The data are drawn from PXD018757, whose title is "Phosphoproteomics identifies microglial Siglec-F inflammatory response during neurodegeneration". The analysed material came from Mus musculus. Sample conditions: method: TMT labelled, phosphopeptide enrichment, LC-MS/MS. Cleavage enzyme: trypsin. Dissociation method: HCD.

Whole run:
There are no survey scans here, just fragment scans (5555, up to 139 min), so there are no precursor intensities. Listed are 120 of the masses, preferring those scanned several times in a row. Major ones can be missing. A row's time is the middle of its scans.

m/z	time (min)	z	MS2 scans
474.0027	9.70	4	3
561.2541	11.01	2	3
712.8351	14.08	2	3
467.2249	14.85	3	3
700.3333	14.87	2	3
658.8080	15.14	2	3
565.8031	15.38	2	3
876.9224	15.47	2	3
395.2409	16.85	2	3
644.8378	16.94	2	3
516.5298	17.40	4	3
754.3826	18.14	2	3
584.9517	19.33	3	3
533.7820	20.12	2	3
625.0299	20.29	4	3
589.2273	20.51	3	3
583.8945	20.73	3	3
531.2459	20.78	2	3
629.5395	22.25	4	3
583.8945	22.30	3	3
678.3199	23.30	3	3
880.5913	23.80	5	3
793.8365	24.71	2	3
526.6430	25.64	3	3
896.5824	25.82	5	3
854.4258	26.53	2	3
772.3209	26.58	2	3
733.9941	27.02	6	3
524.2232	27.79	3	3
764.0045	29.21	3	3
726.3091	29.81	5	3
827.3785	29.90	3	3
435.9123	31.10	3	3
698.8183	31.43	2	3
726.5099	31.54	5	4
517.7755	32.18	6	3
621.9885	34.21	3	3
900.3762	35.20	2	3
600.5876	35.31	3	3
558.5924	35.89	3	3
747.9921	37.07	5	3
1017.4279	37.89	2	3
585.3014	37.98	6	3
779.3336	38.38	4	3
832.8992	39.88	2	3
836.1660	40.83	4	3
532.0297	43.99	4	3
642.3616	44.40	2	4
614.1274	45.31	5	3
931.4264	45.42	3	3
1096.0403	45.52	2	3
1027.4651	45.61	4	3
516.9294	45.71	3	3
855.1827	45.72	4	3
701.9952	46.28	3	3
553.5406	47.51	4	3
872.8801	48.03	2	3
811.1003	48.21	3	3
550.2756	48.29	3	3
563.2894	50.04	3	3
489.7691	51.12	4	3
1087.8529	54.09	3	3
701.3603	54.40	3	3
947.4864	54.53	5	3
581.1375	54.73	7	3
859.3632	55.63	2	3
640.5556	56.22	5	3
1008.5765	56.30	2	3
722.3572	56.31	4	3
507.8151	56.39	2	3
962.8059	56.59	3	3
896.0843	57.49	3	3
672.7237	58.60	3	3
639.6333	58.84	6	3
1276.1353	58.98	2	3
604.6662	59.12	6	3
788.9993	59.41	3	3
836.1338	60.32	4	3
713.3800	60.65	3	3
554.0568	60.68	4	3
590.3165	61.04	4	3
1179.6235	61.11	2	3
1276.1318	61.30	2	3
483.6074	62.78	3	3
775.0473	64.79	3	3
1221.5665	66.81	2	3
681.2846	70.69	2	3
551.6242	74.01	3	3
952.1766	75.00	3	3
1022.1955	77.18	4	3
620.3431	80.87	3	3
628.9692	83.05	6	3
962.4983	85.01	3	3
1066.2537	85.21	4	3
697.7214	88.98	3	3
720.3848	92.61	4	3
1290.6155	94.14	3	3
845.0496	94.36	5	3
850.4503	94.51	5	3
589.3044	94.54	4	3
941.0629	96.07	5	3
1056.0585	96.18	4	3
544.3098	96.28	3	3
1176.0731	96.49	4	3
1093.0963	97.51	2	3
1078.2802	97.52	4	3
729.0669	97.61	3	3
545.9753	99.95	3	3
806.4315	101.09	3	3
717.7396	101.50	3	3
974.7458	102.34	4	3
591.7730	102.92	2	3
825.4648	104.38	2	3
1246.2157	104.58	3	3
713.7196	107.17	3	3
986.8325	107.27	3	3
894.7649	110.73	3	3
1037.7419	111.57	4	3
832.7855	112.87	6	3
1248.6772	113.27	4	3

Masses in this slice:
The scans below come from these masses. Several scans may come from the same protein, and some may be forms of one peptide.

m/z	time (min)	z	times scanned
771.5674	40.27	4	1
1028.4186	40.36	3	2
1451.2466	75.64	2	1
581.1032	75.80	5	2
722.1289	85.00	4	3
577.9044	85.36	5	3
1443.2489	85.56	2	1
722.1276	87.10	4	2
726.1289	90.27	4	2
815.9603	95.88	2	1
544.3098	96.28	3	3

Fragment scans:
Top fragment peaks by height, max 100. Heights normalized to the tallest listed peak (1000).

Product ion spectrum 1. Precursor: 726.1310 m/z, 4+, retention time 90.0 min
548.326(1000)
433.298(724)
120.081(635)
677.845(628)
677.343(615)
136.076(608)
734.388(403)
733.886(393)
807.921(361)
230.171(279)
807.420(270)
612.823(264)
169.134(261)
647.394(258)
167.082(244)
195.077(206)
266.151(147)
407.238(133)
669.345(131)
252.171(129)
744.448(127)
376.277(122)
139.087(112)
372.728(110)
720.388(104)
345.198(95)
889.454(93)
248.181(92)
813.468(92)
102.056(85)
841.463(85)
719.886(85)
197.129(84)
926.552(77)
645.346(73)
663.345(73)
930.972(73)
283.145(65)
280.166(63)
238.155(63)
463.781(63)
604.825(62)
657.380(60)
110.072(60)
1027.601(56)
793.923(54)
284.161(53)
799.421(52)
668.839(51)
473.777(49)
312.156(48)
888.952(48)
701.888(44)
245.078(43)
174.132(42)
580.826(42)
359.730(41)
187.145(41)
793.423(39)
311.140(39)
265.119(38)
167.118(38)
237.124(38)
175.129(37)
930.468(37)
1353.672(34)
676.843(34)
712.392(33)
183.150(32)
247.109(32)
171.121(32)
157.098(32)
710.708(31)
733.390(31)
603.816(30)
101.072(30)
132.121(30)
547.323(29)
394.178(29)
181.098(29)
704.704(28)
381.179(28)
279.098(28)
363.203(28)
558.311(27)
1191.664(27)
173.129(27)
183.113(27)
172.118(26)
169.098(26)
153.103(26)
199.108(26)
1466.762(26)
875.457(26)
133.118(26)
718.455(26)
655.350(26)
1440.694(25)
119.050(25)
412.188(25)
Suggested sequence: [TMT6plex]-DK[TMT6plex]PM[Oxidation]YDEIFYTLS[Phospho]PVDGK[TMT6plex]
Match confidence: high
Close rivals: none
Source protein: EH domain-containing protein 3 (Ehd3, Q9QXY6)
Annotated peaks:
* 102.056 = immonium E
* 120.081 = immonium F
* 136.076 = immonium Y
* 169.134 = int. PV-CO
* 197.129 = int. PV
* 230.171 = whole tag
* 237.124 = int. YT-CO
* 245.078 = int. DE
* 247.109 = int. YT-H2O
* 265.119 = int. YT
* 266.151 = y3-NH3++
* 279.098 = int. YD
* 283.145 = int. FY-CO
* 311.140 = int. FY
* 312.156 = int. PVD
* 345.198 = b1
* 372.728 = y5++
* 376.277 = y1
* 394.178 = int. FYT-H2O
* 407.238 = y6-H3PO4++
* 412.188 = int. FYT
* 433.298 = y2
* 463.781 = y7-H3PO4++
* 473.777 = b4++
* 548.326 = y3
* 603.816 = b6-H2O++
* 612.823 = b6++
* 647.394 = y4
* 677.343 = b7++
* 677.845 = b7++ isotope
* 733.886 = b8++
* 734.388 = b8++ isotope
* 744.448 = y5
* 807.420 = b9++
* 807.921 = b9++ isotope
* 813.468 = y6-H3PO4
* 888.952 = b10++
* 889.454 = b10++ isotope
* 926.552 = y7-H3PO4
* 930.468 = b11-H2O++
* 930.972 = b11-H2O++ isotope
* 1027.601 = y8-H3PO4
* 1353.672 = b7
* 1466.762 = b8

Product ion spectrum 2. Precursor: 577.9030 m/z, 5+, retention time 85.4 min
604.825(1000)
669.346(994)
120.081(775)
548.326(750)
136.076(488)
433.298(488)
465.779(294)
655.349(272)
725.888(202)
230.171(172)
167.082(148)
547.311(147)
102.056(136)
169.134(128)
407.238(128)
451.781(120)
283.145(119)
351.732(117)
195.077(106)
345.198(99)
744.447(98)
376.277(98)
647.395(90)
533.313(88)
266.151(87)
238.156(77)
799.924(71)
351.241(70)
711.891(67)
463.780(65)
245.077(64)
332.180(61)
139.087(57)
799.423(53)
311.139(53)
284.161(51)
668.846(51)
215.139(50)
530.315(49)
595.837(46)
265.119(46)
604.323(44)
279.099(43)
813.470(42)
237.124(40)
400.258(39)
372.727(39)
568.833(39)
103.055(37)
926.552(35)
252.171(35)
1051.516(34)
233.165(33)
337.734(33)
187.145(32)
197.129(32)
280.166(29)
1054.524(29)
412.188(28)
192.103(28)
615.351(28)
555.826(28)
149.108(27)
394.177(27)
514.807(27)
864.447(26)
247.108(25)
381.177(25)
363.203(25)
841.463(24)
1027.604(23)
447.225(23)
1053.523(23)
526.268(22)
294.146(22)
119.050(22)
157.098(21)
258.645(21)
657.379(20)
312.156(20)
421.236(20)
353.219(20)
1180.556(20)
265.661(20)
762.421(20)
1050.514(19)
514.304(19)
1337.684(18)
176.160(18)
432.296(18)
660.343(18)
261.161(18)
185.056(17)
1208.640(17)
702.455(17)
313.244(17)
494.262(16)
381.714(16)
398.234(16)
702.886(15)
Relative to scan 1, this peptide measures about 16.02 Da lighter. The peaks in common include that scan's b1, y1, y2, y3, y4, y5 and y5++. Shifted by that mass, divided by the ion's charge: scan 1's b4++ to 465.779, b6++ to 604.825, b7 to 1337.684, b7++ to 669.346, b8++ to 725.888.
Suggested sequence: [TMT6plex]-DK[TMT6plex]PMYDEIFYTLS[Phospho]PVDGK[TMT6plex]
Match confidence: high
Close rivals: none
Source protein: EH domain-containing protein 3 (Ehd3, Q9QXY6)
Annotated peaks:
* 102.056 = immonium E
* 120.081 = immonium F
* 136.076 = immonium Y
* 169.134 = int. PV-CO
* 187.145 = int. TL-CO
* 197.129 = int. PV
* 215.139 = int. TL
* 230.171 = whole tag
* 233.165 = int. IF-CO
* 237.124 = int. YT-CO
* 245.077 = int. DE
* 247.108 = int. YT-H2O
* 261.161 = int. IF
* 265.119 = int. YT
* 265.661 = y3-H2O++
* 266.151 = y3-NH3++
* 279.099 = int. YD
* 283.145 = int. FY-CO
* 311.139 = int. FY
* 312.156 = int. PVD
* 345.198 = b1
* 351.732 = b2++
* 372.727 = y5++
* 376.277 = y1
* 394.177 = int. FYT-H2O
* 400.258 = b3++
* 407.238 = y6-H3PO4++
* 412.188 = int. FYT
* 433.298 = y2
* 447.225 = y6-H2O++
* 463.780 = y7-H3PO4++
* 465.779 = b4++
* 514.304 = y8-H3PO4++
* 530.315 = y3-H2O
* 547.311 = b5++
* 548.326 = y3
* 595.837 = y9-H3PO4++
* 604.825 = b6++
* 647.395 = y4
* 660.343 = b7-H2O++
* 669.346 = b7++
* 702.455 = b2
* 725.888 = b8++
* 744.447 = y5
* 799.423 = b9++
* 799.924 = b9++ isotope
* 813.470 = y6-H3PO4
* 926.552 = y7-H3PO4
* 1027.604 = y8-H3PO4
* 1208.640 = b6
* 1337.684 = b7

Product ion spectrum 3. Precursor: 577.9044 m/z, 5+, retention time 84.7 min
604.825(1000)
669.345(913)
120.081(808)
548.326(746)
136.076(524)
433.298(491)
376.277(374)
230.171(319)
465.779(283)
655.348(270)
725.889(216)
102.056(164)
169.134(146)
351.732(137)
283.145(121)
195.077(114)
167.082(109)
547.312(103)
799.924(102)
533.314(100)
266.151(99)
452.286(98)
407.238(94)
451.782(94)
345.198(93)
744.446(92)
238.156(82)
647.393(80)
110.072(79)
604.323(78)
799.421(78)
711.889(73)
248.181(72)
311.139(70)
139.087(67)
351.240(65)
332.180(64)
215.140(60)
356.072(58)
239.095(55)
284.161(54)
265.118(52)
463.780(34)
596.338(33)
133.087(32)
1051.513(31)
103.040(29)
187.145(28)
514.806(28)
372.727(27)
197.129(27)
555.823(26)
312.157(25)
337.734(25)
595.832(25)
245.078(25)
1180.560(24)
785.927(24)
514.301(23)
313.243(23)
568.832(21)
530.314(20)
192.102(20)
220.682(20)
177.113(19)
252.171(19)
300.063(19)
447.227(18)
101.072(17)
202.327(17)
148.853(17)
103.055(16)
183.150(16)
The same precursor as scan 2. The peaks in common include scan 2's b8++, b9++, y1, y2, y3, y4, y5 and y5++.
Suggested sequence: [TMT6plex]-DK[TMT6plex]PMYDEIFYTLS[Phospho]PVDGK[TMT6plex]
Match confidence: high
Close rivals: none
Source protein: EH domain-containing protein 3 (Ehd3, Q9QXY6)
Annotated peaks:
* 102.056 = immonium E
* 120.081 = immonium F
* 136.076 = immonium Y
* 169.134 = int. PV-CO
* 187.145 = int. TL-CO
* 197.129 = int. PV
* 215.140 = int. TL
* 230.171 = whole tag
* 245.078 = int. DE
* 265.118 = int. YT
* 266.151 = y3-NH3++
* 283.145 = int. FY-CO
* 311.139 = int. FY
* 312.157 = int. PVD
* 345.198 = b1
* 351.732 = b2++
* 372.727 = y5++
* 376.277 = y1
* 407.238 = y6-H3PO4++
* 433.298 = y2
* 463.780 = y7-H3PO4++
* 465.779 = b4++
* 514.301 = y8-H3PO4++
* 514.806 = y8-H3PO4++ isotope
* 530.314 = y3-H2O
* 547.312 = b5++
* 548.326 = y3
* 595.832 = y9-H3PO4++
* 596.338 = y9-H3PO4++ isotope
* 604.825 = b6++
* 647.393 = y4
* 669.345 = b7++
* 725.889 = b8++
* 744.446 = y5
* 799.421 = b9++
* 799.924 = b9++ isotope

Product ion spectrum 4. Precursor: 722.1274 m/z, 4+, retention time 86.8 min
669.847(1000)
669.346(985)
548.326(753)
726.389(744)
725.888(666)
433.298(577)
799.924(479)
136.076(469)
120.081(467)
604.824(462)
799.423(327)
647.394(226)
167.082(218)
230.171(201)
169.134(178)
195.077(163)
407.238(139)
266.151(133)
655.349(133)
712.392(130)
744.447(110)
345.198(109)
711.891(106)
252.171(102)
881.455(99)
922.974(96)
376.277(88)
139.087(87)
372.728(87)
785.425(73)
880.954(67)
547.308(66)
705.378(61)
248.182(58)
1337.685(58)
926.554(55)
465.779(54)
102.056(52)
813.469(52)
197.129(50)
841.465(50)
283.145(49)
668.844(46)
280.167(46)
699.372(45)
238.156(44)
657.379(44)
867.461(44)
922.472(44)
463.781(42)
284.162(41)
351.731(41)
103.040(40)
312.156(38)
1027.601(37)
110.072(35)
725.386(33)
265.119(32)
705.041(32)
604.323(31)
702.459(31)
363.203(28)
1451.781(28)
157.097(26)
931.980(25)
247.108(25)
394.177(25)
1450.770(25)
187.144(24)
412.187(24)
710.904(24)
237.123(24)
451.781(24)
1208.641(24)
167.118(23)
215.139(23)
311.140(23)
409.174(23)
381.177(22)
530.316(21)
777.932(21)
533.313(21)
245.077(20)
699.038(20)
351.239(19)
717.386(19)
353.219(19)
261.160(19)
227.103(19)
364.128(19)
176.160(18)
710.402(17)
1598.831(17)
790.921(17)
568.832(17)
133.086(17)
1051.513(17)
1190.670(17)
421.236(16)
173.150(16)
The same neutral mass as scan 2, at another charge. Shared peaks include that scan's b8++, b9++, y1, y2, y3, y4, y5 and y5++.
Suggested sequence: [TMT6plex]-DK[TMT6plex]PMYDEIFYTLS[Phospho]PVDGK[TMT6plex]
Match confidence: high
Close rivals: none
Source protein: EH domain-containing protein 3 (Ehd3, Q9QXY6)
Annotated peaks:
* 102.056 = immonium E
* 120.081 = immonium F
* 136.076 = immonium Y
* 169.134 = int. PV-CO
* 187.144 = int. TL-CO
* 197.129 = int. PV
* 215.139 = int. TL
* 230.171 = whole tag
* 237.123 = int. YT-CO
* 245.077 = int. DE
* 247.108 = int. YT-H2O
* 261.160 = int. IF
* 265.119 = int. YT
* 266.151 = y3-NH3++
* 283.145 = int. FY-CO
* 311.140 = int. FY
* 312.156 = int. PVD
* 345.198 = b1
* 351.731 = b2++
* 364.128 = int. S[Phospho]PV
* 372.728 = y5++
* 376.277 = y1
* 394.177 = int. FYT-H2O
* 407.238 = y6-H3PO4++
* 412.187 = int. FYT
* 433.298 = y2
* 463.781 = y7-H3PO4++
* 465.779 = b4++
* 530.316 = y3-H2O
* 547.308 = b5++
* 548.326 = y3
* 604.824 = b6++
* 647.394 = y4
* 669.346 = b7++
* 669.847 = b7++ isotope
* 702.459 = b2
* 725.888 = b8++
* 726.389 = b8++ isotope
* 744.447 = y5
* 799.423 = b9++
* 799.924 = b9++ isotope
* 813.469 = y6-H3PO4
* 880.954 = b10++
* 881.455 = b10++ isotope
* 922.472 = b11-H2O++
* 922.974 = b11-H2O++ isotope
* 926.554 = y7-H3PO4
* 1027.601 = y8-H3PO4
* 1190.670 = y9-H3PO4
* 1208.641 = b6
* 1337.685 = b7
* 1450.770 = b8
* 1451.781 = b8 isotope

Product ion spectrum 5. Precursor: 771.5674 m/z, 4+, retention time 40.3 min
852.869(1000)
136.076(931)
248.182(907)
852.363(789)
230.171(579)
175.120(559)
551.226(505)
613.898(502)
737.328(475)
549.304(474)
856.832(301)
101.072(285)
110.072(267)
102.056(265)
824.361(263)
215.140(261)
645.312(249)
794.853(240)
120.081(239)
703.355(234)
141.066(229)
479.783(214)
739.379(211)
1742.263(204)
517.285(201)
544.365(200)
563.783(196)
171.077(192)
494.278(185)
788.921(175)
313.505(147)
Suggested sequence: [TMT6plex]-RYEPYGMYS[Phospho]DDDANSDASSVC[Carbamidomethyl]SER
Match confidence: fairly high
Close rivals: none
Source protein: CLIP-associating protein 1 (Clasp1, Q80TV8)
Annotated peaks:
* 102.056 = immonium E
* 136.076 = immonium Y
* 175.120 = y1
* 230.171 = whole tag
* 551.226 = y4
* 563.783 = b7++
* 645.312 = b8++
* 737.328 = y6
* 794.853 = b11-H3PO4++
* 824.361 = y7
* 852.363 = b12-H3PO4++
* 852.869 = b12-H3PO4++ isotope

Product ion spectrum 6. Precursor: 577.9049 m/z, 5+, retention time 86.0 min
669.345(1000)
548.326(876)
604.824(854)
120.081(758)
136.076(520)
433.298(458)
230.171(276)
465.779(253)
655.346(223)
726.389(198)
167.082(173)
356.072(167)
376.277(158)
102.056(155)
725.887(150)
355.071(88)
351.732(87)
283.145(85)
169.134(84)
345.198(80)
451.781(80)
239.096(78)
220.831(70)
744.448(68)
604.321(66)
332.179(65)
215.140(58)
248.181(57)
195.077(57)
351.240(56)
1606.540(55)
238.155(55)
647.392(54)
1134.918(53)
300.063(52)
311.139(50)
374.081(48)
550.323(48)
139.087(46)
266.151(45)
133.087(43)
Same precursor as scan 3. The peaks in common include that scan's b6++, b7++, b8++, y1, y2, y3, y4 and y5.
Suggested sequence: [TMT6plex]-DK[TMT6plex]PMYDEIFYTLS[Phospho]PVDGK[TMT6plex]
Match confidence: medium
Close rivals: [TMT6plex]-DK[TMT6plex]PMYDEIFY[Phospho]TLSPVDGK[TMT6plex] (very low); [TMT6plex]-DK[TMT6plex]PMYDEIFYT[Phospho]LSPVDGK[TMT6plex] (very low)
Source protein: EH domain-containing protein 3 (Ehd3, Q9QXY6)
Annotated peaks (best match):
* 102.056 = immonium E
* 120.081 = immonium F
* 136.076 = immonium Y
* 215.140 = int. TL
* 230.171 = whole tag
* 266.151 = y3-NH3++
* 283.145 = int. FY-CO
* 311.139 = int. FY
* 345.198 = b1
* 351.732 = b2++
* 376.277 = y1
* 433.298 = y2
* 465.779 = b4++
* 548.326 = y3
* 604.824 = b6++
* 647.392 = y4
* 669.345 = b7++
* 725.887 = b8++
* 726.389 = b8++ isotope
* 744.448 = y5

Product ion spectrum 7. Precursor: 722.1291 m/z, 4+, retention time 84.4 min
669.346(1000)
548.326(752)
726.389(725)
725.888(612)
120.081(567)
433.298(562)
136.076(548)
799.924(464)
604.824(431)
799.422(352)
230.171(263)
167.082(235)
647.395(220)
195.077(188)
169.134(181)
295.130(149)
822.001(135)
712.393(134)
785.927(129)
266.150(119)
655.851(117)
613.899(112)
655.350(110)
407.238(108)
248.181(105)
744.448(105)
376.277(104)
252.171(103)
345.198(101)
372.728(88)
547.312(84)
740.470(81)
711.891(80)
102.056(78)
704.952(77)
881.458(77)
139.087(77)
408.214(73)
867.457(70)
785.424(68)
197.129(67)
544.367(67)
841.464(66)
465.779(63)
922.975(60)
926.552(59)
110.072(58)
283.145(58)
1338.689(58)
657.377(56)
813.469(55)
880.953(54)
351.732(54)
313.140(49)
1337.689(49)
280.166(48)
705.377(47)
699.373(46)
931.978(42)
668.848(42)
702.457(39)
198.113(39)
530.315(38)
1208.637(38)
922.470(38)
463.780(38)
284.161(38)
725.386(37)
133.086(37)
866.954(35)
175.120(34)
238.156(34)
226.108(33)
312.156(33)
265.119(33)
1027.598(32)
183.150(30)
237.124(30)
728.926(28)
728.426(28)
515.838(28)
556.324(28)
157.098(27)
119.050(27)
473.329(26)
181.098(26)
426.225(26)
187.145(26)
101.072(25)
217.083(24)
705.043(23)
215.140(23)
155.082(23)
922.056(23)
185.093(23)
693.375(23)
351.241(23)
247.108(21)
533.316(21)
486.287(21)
Same neutral mass as scan 3, at another charge and at about the same time. Shared peaks include that scan's b8++, b9++, y1, y2, y3, y4, y5 and y5++.
Suggested sequence: [TMT6plex]-DK[TMT6plex]PMYDEIFYTLS[Phospho]PVDGK[TMT6plex]
Match confidence: high
Close rivals: none
Source protein: EH domain-containing protein 3 (Ehd3, Q9QXY6)
Annotated peaks:
* 102.056 = immonium E
* 120.081 = immonium F
* 136.076 = immonium Y
* 169.134 = int. PV-CO
* 187.145 = int. TL-CO
* 197.129 = int. PV
* 215.140 = int. TL
* 230.171 = whole tag
* 237.124 = int. YT-CO
* 247.108 = int. YT-H2O
* 265.119 = int. YT
* 266.150 = y3-NH3++
* 312.156 = int. PVD
* 345.198 = b1
* 351.732 = b2++
* 372.728 = y5++
* 376.277 = y1
* 407.238 = y6-H3PO4++
* 433.298 = y2
* 463.780 = y7-H3PO4++
* 465.779 = b4++
* 530.315 = y3-H2O
* 547.312 = b5++
* 548.326 = y3
* 604.824 = b6++
* 647.395 = y4
* 669.346 = b7++
* 702.457 = b2
* 725.888 = b8++
* 726.389 = b8++ isotope
* 744.448 = y5
* 799.422 = b9++
* 799.924 = b9++ isotope
* 813.469 = y6-H3PO4
* 880.953 = b10++
* 881.458 = b10++ isotope
* 922.470 = b11-H2O++
* 922.975 = b11-H2O++ isotope
* 926.552 = y7-H3PO4
* 1027.598 = y8-H3PO4
* 1208.637 = b6
* 1337.689 = b7
* 1338.689 = b7 isotope

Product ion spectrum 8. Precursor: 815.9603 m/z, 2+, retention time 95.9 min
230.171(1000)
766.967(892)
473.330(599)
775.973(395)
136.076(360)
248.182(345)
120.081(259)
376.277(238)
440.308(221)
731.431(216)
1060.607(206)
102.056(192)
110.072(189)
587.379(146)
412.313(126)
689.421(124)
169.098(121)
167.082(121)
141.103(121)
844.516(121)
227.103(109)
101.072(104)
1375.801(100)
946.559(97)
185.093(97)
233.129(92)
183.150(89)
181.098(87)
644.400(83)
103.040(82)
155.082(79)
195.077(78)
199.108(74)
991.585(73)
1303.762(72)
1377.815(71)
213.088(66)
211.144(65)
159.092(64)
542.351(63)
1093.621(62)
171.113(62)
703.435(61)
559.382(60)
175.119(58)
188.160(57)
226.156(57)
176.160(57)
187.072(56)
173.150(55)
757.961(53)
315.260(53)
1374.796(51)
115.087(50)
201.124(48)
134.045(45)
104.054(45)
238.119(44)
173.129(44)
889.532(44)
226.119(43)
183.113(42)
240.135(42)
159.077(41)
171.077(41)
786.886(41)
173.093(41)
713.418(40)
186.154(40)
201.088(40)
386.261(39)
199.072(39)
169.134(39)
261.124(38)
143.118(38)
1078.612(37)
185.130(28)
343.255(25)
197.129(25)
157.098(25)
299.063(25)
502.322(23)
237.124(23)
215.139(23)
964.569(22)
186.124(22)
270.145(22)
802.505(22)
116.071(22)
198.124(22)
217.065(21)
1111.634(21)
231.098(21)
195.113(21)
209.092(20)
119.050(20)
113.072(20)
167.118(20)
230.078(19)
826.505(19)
Suggested sequence: [TMT6plex]-PLFGSIFS[Phospho]PK[TMT6plex]
Match confidence: high
Close rivals: none
Source protein: Protein chibby homolog 1 (Cby1, Q9D1C2)
Annotated peaks:
* 120.081 = immonium F
* 230.171 = whole tag
* 376.277 = y1
* 412.313 = a2
* 440.308 = b2
* 473.330 = y2
* 542.351 = y3-H3PO4
* 559.382 = a3
* 587.379 = b3
* 644.400 = b4
* 689.421 = y4-H3PO4
* 703.435 = a5
* 713.418 = b5-H2O
* 731.431 = b5
* 766.967 = parent-H3PO4++
* 802.505 = y5-H3PO4
* 826.505 = b6-H2O
* 844.516 = b6
* 889.532 = y6-H3PO4
* 946.559 = y7-H3PO4
* 991.585 = b7
* 1060.607 = b8-H3PO4
* 1093.621 = y8-H3PO4

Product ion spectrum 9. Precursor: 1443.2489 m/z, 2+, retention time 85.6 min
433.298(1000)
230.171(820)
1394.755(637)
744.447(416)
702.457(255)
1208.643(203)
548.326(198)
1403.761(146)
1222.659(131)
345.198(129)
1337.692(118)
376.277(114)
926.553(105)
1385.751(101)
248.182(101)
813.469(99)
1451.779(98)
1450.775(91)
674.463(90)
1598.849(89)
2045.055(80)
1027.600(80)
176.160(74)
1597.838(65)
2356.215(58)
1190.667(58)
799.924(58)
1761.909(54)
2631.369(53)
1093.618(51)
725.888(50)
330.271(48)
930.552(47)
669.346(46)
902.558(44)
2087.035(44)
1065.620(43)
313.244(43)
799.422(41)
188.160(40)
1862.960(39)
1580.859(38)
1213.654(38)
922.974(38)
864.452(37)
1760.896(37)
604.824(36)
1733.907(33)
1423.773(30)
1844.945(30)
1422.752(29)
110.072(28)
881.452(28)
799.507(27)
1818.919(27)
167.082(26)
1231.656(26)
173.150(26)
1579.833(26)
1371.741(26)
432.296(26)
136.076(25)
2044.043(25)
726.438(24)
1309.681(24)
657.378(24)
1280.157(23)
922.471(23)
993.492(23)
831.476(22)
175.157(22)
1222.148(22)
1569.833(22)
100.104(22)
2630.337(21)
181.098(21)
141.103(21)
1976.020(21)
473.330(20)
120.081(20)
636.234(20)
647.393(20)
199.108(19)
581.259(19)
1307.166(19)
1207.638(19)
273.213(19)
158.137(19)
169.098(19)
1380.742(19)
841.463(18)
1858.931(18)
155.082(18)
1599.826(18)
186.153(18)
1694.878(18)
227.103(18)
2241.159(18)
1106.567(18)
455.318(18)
Same neutral mass as scan 3, at another charge. Recurring here: scan 3's b1, b9++, y1, y2, y3, y4 and y5.
Suggested sequence: [TMT6plex]-DK[TMT6plex]PMYDEIFYTLS[Phospho]PVDGK[TMT6plex]
Match confidence: medium
Close rivals: [TMT6plex]-DK[TMT6plex]PMYDEIFYT[Phospho]LSPVDGK[TMT6plex] (very low)
Source protein: EH domain-containing protein 3 (Ehd3, Q9QXY6)
Annotated peaks (best match):
* 120.081 = immonium F
* 136.076 = immonium Y
* 230.171 = whole tag
* 345.198 = b1
* 376.277 = y1
* 433.298 = y2
* 455.318 = int. K[TMT6plex]P
* 548.326 = y3
* 636.234 = int. PMYDE
* 647.393 = y4
* 674.463 = a2
* 702.457 = b2
* 726.438 = y5-H2O
* 744.447 = y5
* 799.422 = b9++
* 799.507 = b3
* 799.924 = b9++ isotope
* 813.469 = y6-H3PO4
* 902.558 = a4
* 922.471 = b11-H2O++
* 922.974 = b11-H2O++ isotope
* 926.553 = y7-H3PO4
* 930.552 = b4
* 1027.600 = y8-H3PO4
* 1065.620 = a5
* 1093.618 = b5
* 1190.667 = y9-H3PO4
* 1208.643 = b6
* 1222.148 = y17-H3PO4++
* 1309.681 = a7
* 1337.692 = b7
* 1450.775 = b8
* 1451.779 = b8 isotope
* 1569.833 = a9
* 1579.833 = b9-H2O
* 1597.838 = b9
* 1598.849 = b9 isotope
* 1694.878 = y13-H3PO4
* 1760.896 = b10
* 1761.909 = b10 isotope
* 2044.043 = b13-H3PO4

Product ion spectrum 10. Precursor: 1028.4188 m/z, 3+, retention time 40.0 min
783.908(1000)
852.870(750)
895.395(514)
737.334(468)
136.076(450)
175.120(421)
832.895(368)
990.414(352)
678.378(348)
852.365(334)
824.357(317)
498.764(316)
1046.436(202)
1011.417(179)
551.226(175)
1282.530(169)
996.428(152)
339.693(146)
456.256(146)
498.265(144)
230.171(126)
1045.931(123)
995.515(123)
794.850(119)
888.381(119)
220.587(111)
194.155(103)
Same neutral mass as scan 5, at another charge and at about the same time. Recurring here: that scan's y1, y4, y6 and y7.
Suggested sequence: [TMT6plex]-RYEPYGMYS[Phospho]DDDANSDASSVC[Carbamidomethyl]SER
Match confidence: fairly high
Close rivals: none
Source protein: CLIP-associating protein 1 (Clasp1, Q80TV8)
Annotated peaks:
* 136.076 = immonium Y
* 175.120 = y1
* 230.171 = whole tag
* 339.693 = b3++
* 498.265 = b6++
* 551.226 = y4
* 678.378 = b3
* 737.334 = y6
* 794.850 = b11-H3PO4++
* 824.357 = y7
* 852.365 = b12-H3PO4++
* 895.395 = y8
* 995.515 = b6
* 1045.931 = b16-H3PO4++
* 1046.436 = b16-H3PO4++ isotope
* 1282.530 = y12

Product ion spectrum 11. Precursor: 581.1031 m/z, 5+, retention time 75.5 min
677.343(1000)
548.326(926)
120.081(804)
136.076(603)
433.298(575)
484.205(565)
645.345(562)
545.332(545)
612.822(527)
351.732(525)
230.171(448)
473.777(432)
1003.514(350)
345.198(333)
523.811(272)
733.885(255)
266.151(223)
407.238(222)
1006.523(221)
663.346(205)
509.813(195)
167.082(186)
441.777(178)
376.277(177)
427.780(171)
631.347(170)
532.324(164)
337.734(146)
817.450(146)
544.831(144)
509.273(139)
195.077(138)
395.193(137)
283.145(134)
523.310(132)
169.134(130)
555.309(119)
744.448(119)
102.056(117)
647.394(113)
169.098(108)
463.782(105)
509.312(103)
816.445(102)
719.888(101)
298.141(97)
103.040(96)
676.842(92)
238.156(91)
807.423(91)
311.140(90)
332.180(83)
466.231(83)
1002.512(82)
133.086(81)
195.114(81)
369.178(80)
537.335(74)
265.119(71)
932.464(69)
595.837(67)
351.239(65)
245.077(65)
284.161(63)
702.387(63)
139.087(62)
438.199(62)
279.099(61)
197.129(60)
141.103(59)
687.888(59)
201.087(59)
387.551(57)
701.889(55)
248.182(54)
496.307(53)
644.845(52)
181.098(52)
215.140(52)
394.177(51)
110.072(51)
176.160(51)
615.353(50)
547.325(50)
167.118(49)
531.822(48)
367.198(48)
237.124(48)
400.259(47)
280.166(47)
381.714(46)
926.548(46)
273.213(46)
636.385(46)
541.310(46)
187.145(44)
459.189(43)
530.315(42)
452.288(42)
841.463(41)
Same neutral mass as scan 1, in a different charge state, but 14 min earlier. The peaks in common include scan 1's b7++, b8++, b9++, y1, y2, y3, y4 and y5.
Suggested sequence: [TMT6plex]-DK[TMT6plex]PM[Oxidation]YDEIFYTLS[Phospho]PVDGK[TMT6plex]
Match confidence: high
Close rivals: none
Source protein: EH domain-containing protein 3 (Ehd3, Q9QXY6)
Annotated peaks:
* 102.056 = immonium E
* 120.081 = immonium F
* 136.076 = immonium Y
* 169.134 = int. PV-CO
* 187.145 = int. TL-CO
* 197.129 = int. PV
* 215.140 = int. TL
* 230.171 = whole tag
* 237.124 = int. YT-CO
* 245.077 = int. DE
* 265.119 = int. YT
* 266.151 = y3-NH3++
* 279.099 = int. YD
* 283.145 = int. FY-CO
* 311.140 = int. FY
* 345.198 = b1
* 351.732 = b2++
* 369.178 = int. PVDG
* 376.277 = y1
* 400.259 = b3++
* 407.238 = y6-H3PO4++
* 433.298 = y2
* 463.782 = y7-H3PO4++
* 473.777 = b4++
* 530.315 = y3-H2O
* 548.326 = y3
* 555.309 = b5++
* 595.837 = y9-H3PO4++
* 612.822 = b6++
* 647.394 = y4
* 677.343 = b7++
* 733.885 = b8++
* 744.448 = y5
* 807.423 = b9++
* 926.548 = y7-H3PO4
* 1006.523 = y7-H2O

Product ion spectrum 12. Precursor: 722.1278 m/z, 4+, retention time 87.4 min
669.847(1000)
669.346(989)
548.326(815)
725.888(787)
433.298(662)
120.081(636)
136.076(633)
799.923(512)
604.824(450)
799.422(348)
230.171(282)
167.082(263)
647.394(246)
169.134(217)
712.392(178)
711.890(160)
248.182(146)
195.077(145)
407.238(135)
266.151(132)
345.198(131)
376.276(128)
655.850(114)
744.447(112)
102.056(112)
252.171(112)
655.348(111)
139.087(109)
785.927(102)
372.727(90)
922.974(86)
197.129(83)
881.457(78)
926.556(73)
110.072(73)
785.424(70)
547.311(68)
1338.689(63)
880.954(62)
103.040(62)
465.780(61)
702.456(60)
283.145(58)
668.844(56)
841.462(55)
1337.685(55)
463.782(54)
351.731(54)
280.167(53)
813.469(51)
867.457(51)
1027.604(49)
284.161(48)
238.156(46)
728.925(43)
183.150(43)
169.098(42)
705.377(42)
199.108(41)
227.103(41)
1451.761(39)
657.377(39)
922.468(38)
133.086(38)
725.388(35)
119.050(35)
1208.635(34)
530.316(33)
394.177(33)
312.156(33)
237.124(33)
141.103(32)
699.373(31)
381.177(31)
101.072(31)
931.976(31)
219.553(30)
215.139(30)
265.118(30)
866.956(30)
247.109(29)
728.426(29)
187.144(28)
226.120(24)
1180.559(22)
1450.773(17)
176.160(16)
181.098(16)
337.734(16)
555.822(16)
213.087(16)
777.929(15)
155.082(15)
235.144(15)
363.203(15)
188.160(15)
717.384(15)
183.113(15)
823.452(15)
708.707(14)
Same precursor as scan 4. Recurring here: that scan's b9++, b10++, y1, y2, y3, y4, y5 and y5++.
Suggested sequence: [TMT6plex]-DK[TMT6plex]PMYDEIFYTLS[Phospho]PVDGK[TMT6plex]
Match confidence: high
Close rivals: none
Source protein: EH domain-containing protein 3 (Ehd3, Q9QXY6)
Annotated peaks:
* 102.056 = immonium E
* 120.081 = immonium F
* 136.076 = immonium Y
* 169.134 = int. PV-CO
* 187.144 = int. TL-CO
* 197.129 = int. PV
* 215.139 = int. TL
* 230.171 = whole tag
* 237.124 = int. YT-CO
* 247.109 = int. YT-H2O
* 265.118 = int. YT
* 266.151 = y3-NH3++
* 312.156 = int. PVD
* 345.198 = b1
* 351.731 = b2++
* 372.727 = y5++
* 376.276 = y1
* 407.238 = y6-H3PO4++
* 433.298 = y2
* 463.782 = y7-H3PO4++
* 465.780 = b4++
* 530.316 = y3-H2O
* 547.311 = b5++
* 548.326 = y3
* 604.824 = b6++
* 647.394 = y4
* 669.346 = b7++
* 669.847 = b7++ isotope
* 702.456 = b2
* 725.888 = b8++
* 744.447 = y5
* 799.422 = b9++
* 799.923 = b9++ isotope
* 813.469 = y6-H3PO4
* 880.954 = b10++
* 881.457 = b10++ isotope
* 922.468 = b11-H2O++
* 926.556 = y7-H3PO4
* 1027.604 = y8-H3PO4
* 1208.635 = b6
* 1337.685 = b7
* 1338.689 = b7 isotope
* 1450.773 = b8

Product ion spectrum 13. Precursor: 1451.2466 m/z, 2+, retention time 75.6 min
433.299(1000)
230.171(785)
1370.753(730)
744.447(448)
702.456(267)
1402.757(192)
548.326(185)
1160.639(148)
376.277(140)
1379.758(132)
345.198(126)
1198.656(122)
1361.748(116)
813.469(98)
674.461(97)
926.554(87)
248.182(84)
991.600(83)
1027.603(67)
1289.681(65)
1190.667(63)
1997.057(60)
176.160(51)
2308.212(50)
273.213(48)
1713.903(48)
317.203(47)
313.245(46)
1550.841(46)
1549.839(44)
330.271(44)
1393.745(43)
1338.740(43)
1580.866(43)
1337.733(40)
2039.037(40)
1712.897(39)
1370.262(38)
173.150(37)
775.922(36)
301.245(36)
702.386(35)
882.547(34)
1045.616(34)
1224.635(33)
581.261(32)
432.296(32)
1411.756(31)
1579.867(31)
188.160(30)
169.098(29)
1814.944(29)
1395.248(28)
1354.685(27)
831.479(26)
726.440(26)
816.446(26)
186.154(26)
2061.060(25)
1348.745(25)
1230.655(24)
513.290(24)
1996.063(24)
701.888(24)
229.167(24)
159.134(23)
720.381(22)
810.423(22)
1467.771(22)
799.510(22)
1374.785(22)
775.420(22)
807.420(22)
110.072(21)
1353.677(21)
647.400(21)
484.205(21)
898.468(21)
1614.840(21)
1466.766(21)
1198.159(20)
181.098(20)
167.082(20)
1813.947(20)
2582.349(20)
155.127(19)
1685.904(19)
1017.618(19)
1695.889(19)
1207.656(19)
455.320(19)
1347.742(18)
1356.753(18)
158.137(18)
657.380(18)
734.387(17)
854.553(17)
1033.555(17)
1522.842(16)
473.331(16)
The same neutral mass as scan 11, in a different charge state and at about the same time. Shared peaks include scan 11's b1, b9++, y1, y2, y3, y4 and y5.
Suggested sequence: [TMT6plex]-DK[TMT6plex]PM[Oxidation]YDEIFYTLS[Phospho]PVDGK[TMT6plex]
Match confidence: fairly high
Close rivals: [TMT6plex]-DK[TMT6plex]PM[Oxidation]YDEIFYT[Phospho]LSPVDGK[TMT6plex] (very low)
Source protein: EH domain-containing protein 3 (Ehd3, Q9QXY6)
Annotated peaks (best match):
* 230.171 = whole tag
* 317.203 = a1
* 345.198 = b1
* 376.277 = y1
* 433.299 = y2
* 548.326 = y3
* 647.400 = y4
* 674.461 = a2
* 702.456 = b2
* 726.440 = y5-H2O
* 744.447 = y5
* 799.510 = b3
* 807.420 = b9++
* 813.469 = y6-H3PO4
* 882.547 = b4-CH4SO
* 926.554 = y7-H3PO4
* 1027.603 = y8-H3PO4
* 1045.616 = b5-CH4SO
* 1160.639 = b6-CH4SO
* 1190.667 = y9-H3PO4
* 1224.635 = b6
* 1289.681 = b7-CH4SO
* 1337.733 = y10-H3PO4
* 1338.740 = y10-H3PO4 isotope
* 1353.677 = b7
* 1354.685 = b7 isotope
* 1402.757 = b8-CH4SO
* 1466.766 = b8
* 1467.771 = b8 isotope
* 1549.839 = b9-CH4SO
* 1550.841 = b9-CH4SO isotope
* 1579.867 = y12-H3PO4
* 1580.866 = y12-H3PO4 isotope
* 1712.897 = b10-CH4SO
* 1713.903 = b10-CH4SO isotope
* 1813.947 = b11-CH4SO
* 1814.944 = b11-CH4SO isotope

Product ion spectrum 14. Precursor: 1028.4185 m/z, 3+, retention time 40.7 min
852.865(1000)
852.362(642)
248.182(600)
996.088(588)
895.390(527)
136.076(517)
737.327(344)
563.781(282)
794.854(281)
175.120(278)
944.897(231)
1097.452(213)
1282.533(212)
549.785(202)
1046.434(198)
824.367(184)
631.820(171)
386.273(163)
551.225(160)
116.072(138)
The same precursor as scan 10. Shared peaks include scan 10's y1, y4, y6, y7, y8 and y12.
Suggested sequence: [TMT6plex]-RYEPYGMYS[Phospho]DDDANSDASSVC[Carbamidomethyl]SER
Match confidence: fairly high
Close rivals: none
Source protein: CLIP-associating protein 1 (Clasp1, Q80TV8)
Annotated peaks:
* 136.076 = immonium Y
* 175.120 = y1
* 386.273 = b1
* 551.225 = y4
* 563.781 = b7++
* 737.327 = y6
* 794.854 = b11-H3PO4++
* 824.367 = y7
* 852.362 = b12-H3PO4++
* 852.865 = b12-H3PO4++ isotope
* 895.390 = y8
* 944.897 = b14-H3PO4++
* 1097.452 = y10
* 1282.533 = y12

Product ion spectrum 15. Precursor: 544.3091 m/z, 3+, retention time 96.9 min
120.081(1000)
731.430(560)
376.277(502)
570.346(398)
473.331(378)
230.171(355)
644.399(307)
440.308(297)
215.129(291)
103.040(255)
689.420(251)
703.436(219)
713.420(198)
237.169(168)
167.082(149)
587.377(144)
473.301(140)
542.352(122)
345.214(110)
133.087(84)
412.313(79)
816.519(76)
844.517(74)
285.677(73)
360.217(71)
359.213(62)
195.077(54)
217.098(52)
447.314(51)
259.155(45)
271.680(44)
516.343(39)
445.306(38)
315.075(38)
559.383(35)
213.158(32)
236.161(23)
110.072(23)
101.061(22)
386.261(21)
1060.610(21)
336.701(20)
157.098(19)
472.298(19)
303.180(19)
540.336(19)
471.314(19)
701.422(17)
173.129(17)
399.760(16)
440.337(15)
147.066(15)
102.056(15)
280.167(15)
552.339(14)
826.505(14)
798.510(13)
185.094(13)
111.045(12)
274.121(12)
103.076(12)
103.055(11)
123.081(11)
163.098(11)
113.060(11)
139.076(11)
Same neutral mass as scan 8, at another charge. Shared peaks include scan 8's b2, b3, b4, b5, b6, y1 and y2.
Suggested sequence: [TMT6plex]-PLFGSIFS[Phospho]PK[TMT6plex]
Match confidence: high
Close rivals: none
Source protein: Protein chibby homolog 1 (Cby1, Q9D1C2)
Annotated peaks:
* 120.081 = immonium F
* 230.171 = whole tag
* 237.169 = y2++
* 271.680 = y3-H3PO4++
* 315.075 = int. FS[Phospho]
* 345.214 = y4-H3PO4++
* 376.277 = y1
* 412.313 = a2
* 440.308 = b2
* 473.331 = y2
* 542.352 = y3-H3PO4
* 559.383 = a3
* 587.377 = b3
* 644.399 = b4
* 689.420 = y4-H3PO4
* 703.436 = a5
* 713.420 = b5-H2O
* 731.430 = b5
* 816.519 = a6
* 826.505 = b6-H2O
* 844.517 = b6
* 1060.610 = b8-H3PO4

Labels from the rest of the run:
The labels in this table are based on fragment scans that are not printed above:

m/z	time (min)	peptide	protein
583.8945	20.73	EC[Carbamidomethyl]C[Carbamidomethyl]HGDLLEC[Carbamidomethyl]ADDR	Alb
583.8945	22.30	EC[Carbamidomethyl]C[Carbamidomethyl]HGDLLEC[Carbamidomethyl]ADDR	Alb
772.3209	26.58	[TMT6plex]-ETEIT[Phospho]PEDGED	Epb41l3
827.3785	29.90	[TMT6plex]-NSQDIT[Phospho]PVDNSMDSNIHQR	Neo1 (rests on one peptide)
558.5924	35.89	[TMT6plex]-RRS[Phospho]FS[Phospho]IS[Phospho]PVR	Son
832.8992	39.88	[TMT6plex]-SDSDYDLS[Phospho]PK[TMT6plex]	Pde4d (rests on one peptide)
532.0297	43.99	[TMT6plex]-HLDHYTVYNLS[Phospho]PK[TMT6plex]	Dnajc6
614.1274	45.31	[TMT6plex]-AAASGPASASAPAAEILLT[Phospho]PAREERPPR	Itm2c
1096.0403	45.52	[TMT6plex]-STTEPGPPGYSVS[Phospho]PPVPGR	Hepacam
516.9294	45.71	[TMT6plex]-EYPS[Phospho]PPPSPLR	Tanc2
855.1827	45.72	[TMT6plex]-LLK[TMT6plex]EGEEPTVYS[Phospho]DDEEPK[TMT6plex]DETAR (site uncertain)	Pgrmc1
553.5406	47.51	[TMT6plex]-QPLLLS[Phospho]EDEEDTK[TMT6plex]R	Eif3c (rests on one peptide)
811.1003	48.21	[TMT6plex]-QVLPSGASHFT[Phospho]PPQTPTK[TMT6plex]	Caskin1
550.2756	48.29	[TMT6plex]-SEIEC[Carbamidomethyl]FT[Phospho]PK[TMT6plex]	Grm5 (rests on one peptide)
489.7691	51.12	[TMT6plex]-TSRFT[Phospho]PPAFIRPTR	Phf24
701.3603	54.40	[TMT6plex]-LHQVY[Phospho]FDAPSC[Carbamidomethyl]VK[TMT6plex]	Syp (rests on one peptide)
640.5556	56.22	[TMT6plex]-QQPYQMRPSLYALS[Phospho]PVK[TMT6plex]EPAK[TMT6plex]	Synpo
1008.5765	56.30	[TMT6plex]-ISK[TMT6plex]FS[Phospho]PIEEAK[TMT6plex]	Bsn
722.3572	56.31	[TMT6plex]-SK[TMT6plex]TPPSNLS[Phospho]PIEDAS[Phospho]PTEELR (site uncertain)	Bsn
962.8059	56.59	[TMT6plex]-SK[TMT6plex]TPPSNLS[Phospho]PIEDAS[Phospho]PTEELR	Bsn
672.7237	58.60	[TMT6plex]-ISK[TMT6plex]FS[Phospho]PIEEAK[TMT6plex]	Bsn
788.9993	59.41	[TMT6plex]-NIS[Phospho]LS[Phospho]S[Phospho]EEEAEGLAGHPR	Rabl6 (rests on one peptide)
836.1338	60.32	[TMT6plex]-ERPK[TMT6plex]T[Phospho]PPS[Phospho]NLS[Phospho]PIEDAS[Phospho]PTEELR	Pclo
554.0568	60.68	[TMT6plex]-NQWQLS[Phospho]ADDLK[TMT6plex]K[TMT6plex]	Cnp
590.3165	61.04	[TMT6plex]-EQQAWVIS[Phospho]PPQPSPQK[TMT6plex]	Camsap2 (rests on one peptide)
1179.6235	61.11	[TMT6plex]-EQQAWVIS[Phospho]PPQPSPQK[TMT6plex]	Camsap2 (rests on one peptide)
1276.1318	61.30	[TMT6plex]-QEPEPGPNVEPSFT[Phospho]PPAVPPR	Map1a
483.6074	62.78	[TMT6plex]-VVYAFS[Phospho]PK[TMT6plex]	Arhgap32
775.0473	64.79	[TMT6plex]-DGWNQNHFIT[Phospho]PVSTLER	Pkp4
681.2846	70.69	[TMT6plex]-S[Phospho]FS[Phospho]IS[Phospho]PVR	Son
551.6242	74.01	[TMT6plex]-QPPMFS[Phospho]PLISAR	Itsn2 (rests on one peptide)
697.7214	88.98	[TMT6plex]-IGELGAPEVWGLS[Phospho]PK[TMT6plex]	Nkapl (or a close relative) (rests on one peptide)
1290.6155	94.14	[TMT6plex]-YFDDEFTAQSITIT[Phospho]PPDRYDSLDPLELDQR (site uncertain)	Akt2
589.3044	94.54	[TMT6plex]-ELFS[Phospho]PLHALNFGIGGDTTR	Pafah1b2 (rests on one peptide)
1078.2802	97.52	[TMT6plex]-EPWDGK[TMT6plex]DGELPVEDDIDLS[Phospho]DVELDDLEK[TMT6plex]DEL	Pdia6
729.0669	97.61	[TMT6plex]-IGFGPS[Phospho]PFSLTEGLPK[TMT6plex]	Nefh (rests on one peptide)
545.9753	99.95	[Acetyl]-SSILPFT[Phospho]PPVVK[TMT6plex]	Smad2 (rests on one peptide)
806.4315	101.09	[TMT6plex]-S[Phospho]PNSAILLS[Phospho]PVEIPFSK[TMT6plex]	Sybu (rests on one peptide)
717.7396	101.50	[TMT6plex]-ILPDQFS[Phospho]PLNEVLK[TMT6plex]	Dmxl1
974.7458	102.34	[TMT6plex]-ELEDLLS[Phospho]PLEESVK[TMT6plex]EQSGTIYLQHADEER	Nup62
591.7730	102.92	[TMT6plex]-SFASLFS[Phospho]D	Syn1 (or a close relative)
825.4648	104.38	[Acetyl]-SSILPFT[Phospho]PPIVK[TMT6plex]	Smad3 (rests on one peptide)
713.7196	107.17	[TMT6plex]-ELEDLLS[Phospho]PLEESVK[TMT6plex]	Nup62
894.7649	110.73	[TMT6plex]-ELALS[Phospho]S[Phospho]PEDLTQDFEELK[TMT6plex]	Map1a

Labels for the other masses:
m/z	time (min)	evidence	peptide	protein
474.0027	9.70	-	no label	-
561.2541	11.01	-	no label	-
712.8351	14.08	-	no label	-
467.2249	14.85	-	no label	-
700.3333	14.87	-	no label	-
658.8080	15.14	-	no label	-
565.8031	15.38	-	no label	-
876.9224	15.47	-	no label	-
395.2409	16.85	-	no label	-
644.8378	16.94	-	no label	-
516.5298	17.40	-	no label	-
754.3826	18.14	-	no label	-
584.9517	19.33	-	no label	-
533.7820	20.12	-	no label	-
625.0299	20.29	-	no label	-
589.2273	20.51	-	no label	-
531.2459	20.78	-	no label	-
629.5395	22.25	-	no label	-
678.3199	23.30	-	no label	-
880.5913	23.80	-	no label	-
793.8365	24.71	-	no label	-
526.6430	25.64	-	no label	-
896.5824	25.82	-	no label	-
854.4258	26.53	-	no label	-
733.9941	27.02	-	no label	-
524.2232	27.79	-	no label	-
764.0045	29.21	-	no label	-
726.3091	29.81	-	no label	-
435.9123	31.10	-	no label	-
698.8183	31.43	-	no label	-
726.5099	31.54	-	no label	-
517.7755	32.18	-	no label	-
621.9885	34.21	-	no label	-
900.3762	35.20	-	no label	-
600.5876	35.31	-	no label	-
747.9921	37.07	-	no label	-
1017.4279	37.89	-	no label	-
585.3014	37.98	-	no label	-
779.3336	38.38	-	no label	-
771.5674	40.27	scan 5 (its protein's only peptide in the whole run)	[TMT6plex]-RYEPYGMYS[Phospho]DDDANSDASSVC[Carbamidomethyl]SER	Clasp1 (rests on one peptide)
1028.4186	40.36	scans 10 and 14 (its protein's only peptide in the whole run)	[TMT6plex]-RYEPYGMYS[Phospho]DDDANSDASSVC[Carbamidomethyl]SER	Clasp1 (rests on one peptide)
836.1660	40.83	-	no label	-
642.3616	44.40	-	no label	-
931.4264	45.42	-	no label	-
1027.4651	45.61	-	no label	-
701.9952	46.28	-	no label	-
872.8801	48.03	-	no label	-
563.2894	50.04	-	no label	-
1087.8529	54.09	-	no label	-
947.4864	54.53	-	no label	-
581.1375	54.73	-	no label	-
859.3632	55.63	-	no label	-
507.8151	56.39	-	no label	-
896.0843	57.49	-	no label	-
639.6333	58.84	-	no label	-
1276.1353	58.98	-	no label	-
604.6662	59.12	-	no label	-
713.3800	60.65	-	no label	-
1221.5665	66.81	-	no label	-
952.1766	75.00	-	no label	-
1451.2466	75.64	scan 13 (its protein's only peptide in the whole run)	[TMT6plex]-DK[TMT6plex]PM[Oxidation]YDEIFYTLS[Phospho]PVDGK[TMT6plex] (site uncertain)	Ehd3 (rests on one peptide)
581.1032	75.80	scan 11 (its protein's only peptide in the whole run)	[TMT6plex]-DK[TMT6plex]PM[Oxidation]YDEIFYTLS[Phospho]PVDGK[TMT6plex]	Ehd3 (rests on one peptide)
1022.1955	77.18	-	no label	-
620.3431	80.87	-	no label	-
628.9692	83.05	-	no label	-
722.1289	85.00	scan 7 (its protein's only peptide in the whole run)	[TMT6plex]-DK[TMT6plex]PMYDEIFYTLS[Phospho]PVDGK[TMT6plex]	Ehd3 (rests on one peptide)
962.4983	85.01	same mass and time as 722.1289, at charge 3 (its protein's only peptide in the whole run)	[TMT6plex]-DK[TMT6plex]PMYDEIFYTLS[Phospho]PVDGK[TMT6plex]	Ehd3 (rests on one peptide)
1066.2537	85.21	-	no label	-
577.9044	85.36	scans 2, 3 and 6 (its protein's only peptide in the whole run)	[TMT6plex]-DK[TMT6plex]PMYDEIFYTLS[Phospho]PVDGK[TMT6plex]	Ehd3 (rests on one peptide)
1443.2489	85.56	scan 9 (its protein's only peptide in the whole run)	[TMT6plex]-DK[TMT6plex]PMYDEIFYTLS[Phospho]PVDGK[TMT6plex] (site uncertain)	Ehd3 (rests on one peptide)
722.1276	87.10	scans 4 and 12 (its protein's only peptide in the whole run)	[TMT6plex]-DK[TMT6plex]PMYDEIFYTLS[Phospho]PVDGK[TMT6plex]	Ehd3 (rests on one peptide)
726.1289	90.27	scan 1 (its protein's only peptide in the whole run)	[TMT6plex]-DK[TMT6plex]PM[Oxidation]YDEIFYTLS[Phospho]PVDGK[TMT6plex]	Ehd3 (rests on one peptide)
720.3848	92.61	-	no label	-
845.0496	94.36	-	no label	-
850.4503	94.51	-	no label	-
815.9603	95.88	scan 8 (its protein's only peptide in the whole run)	[TMT6plex]-PLFGSIFS[Phospho]PK[TMT6plex]	Cby1 (rests on one peptide)
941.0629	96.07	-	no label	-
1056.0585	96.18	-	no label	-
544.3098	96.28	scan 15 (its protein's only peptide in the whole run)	[TMT6plex]-PLFGSIFS[Phospho]PK[TMT6plex]	Cby1 (rests on one peptide)
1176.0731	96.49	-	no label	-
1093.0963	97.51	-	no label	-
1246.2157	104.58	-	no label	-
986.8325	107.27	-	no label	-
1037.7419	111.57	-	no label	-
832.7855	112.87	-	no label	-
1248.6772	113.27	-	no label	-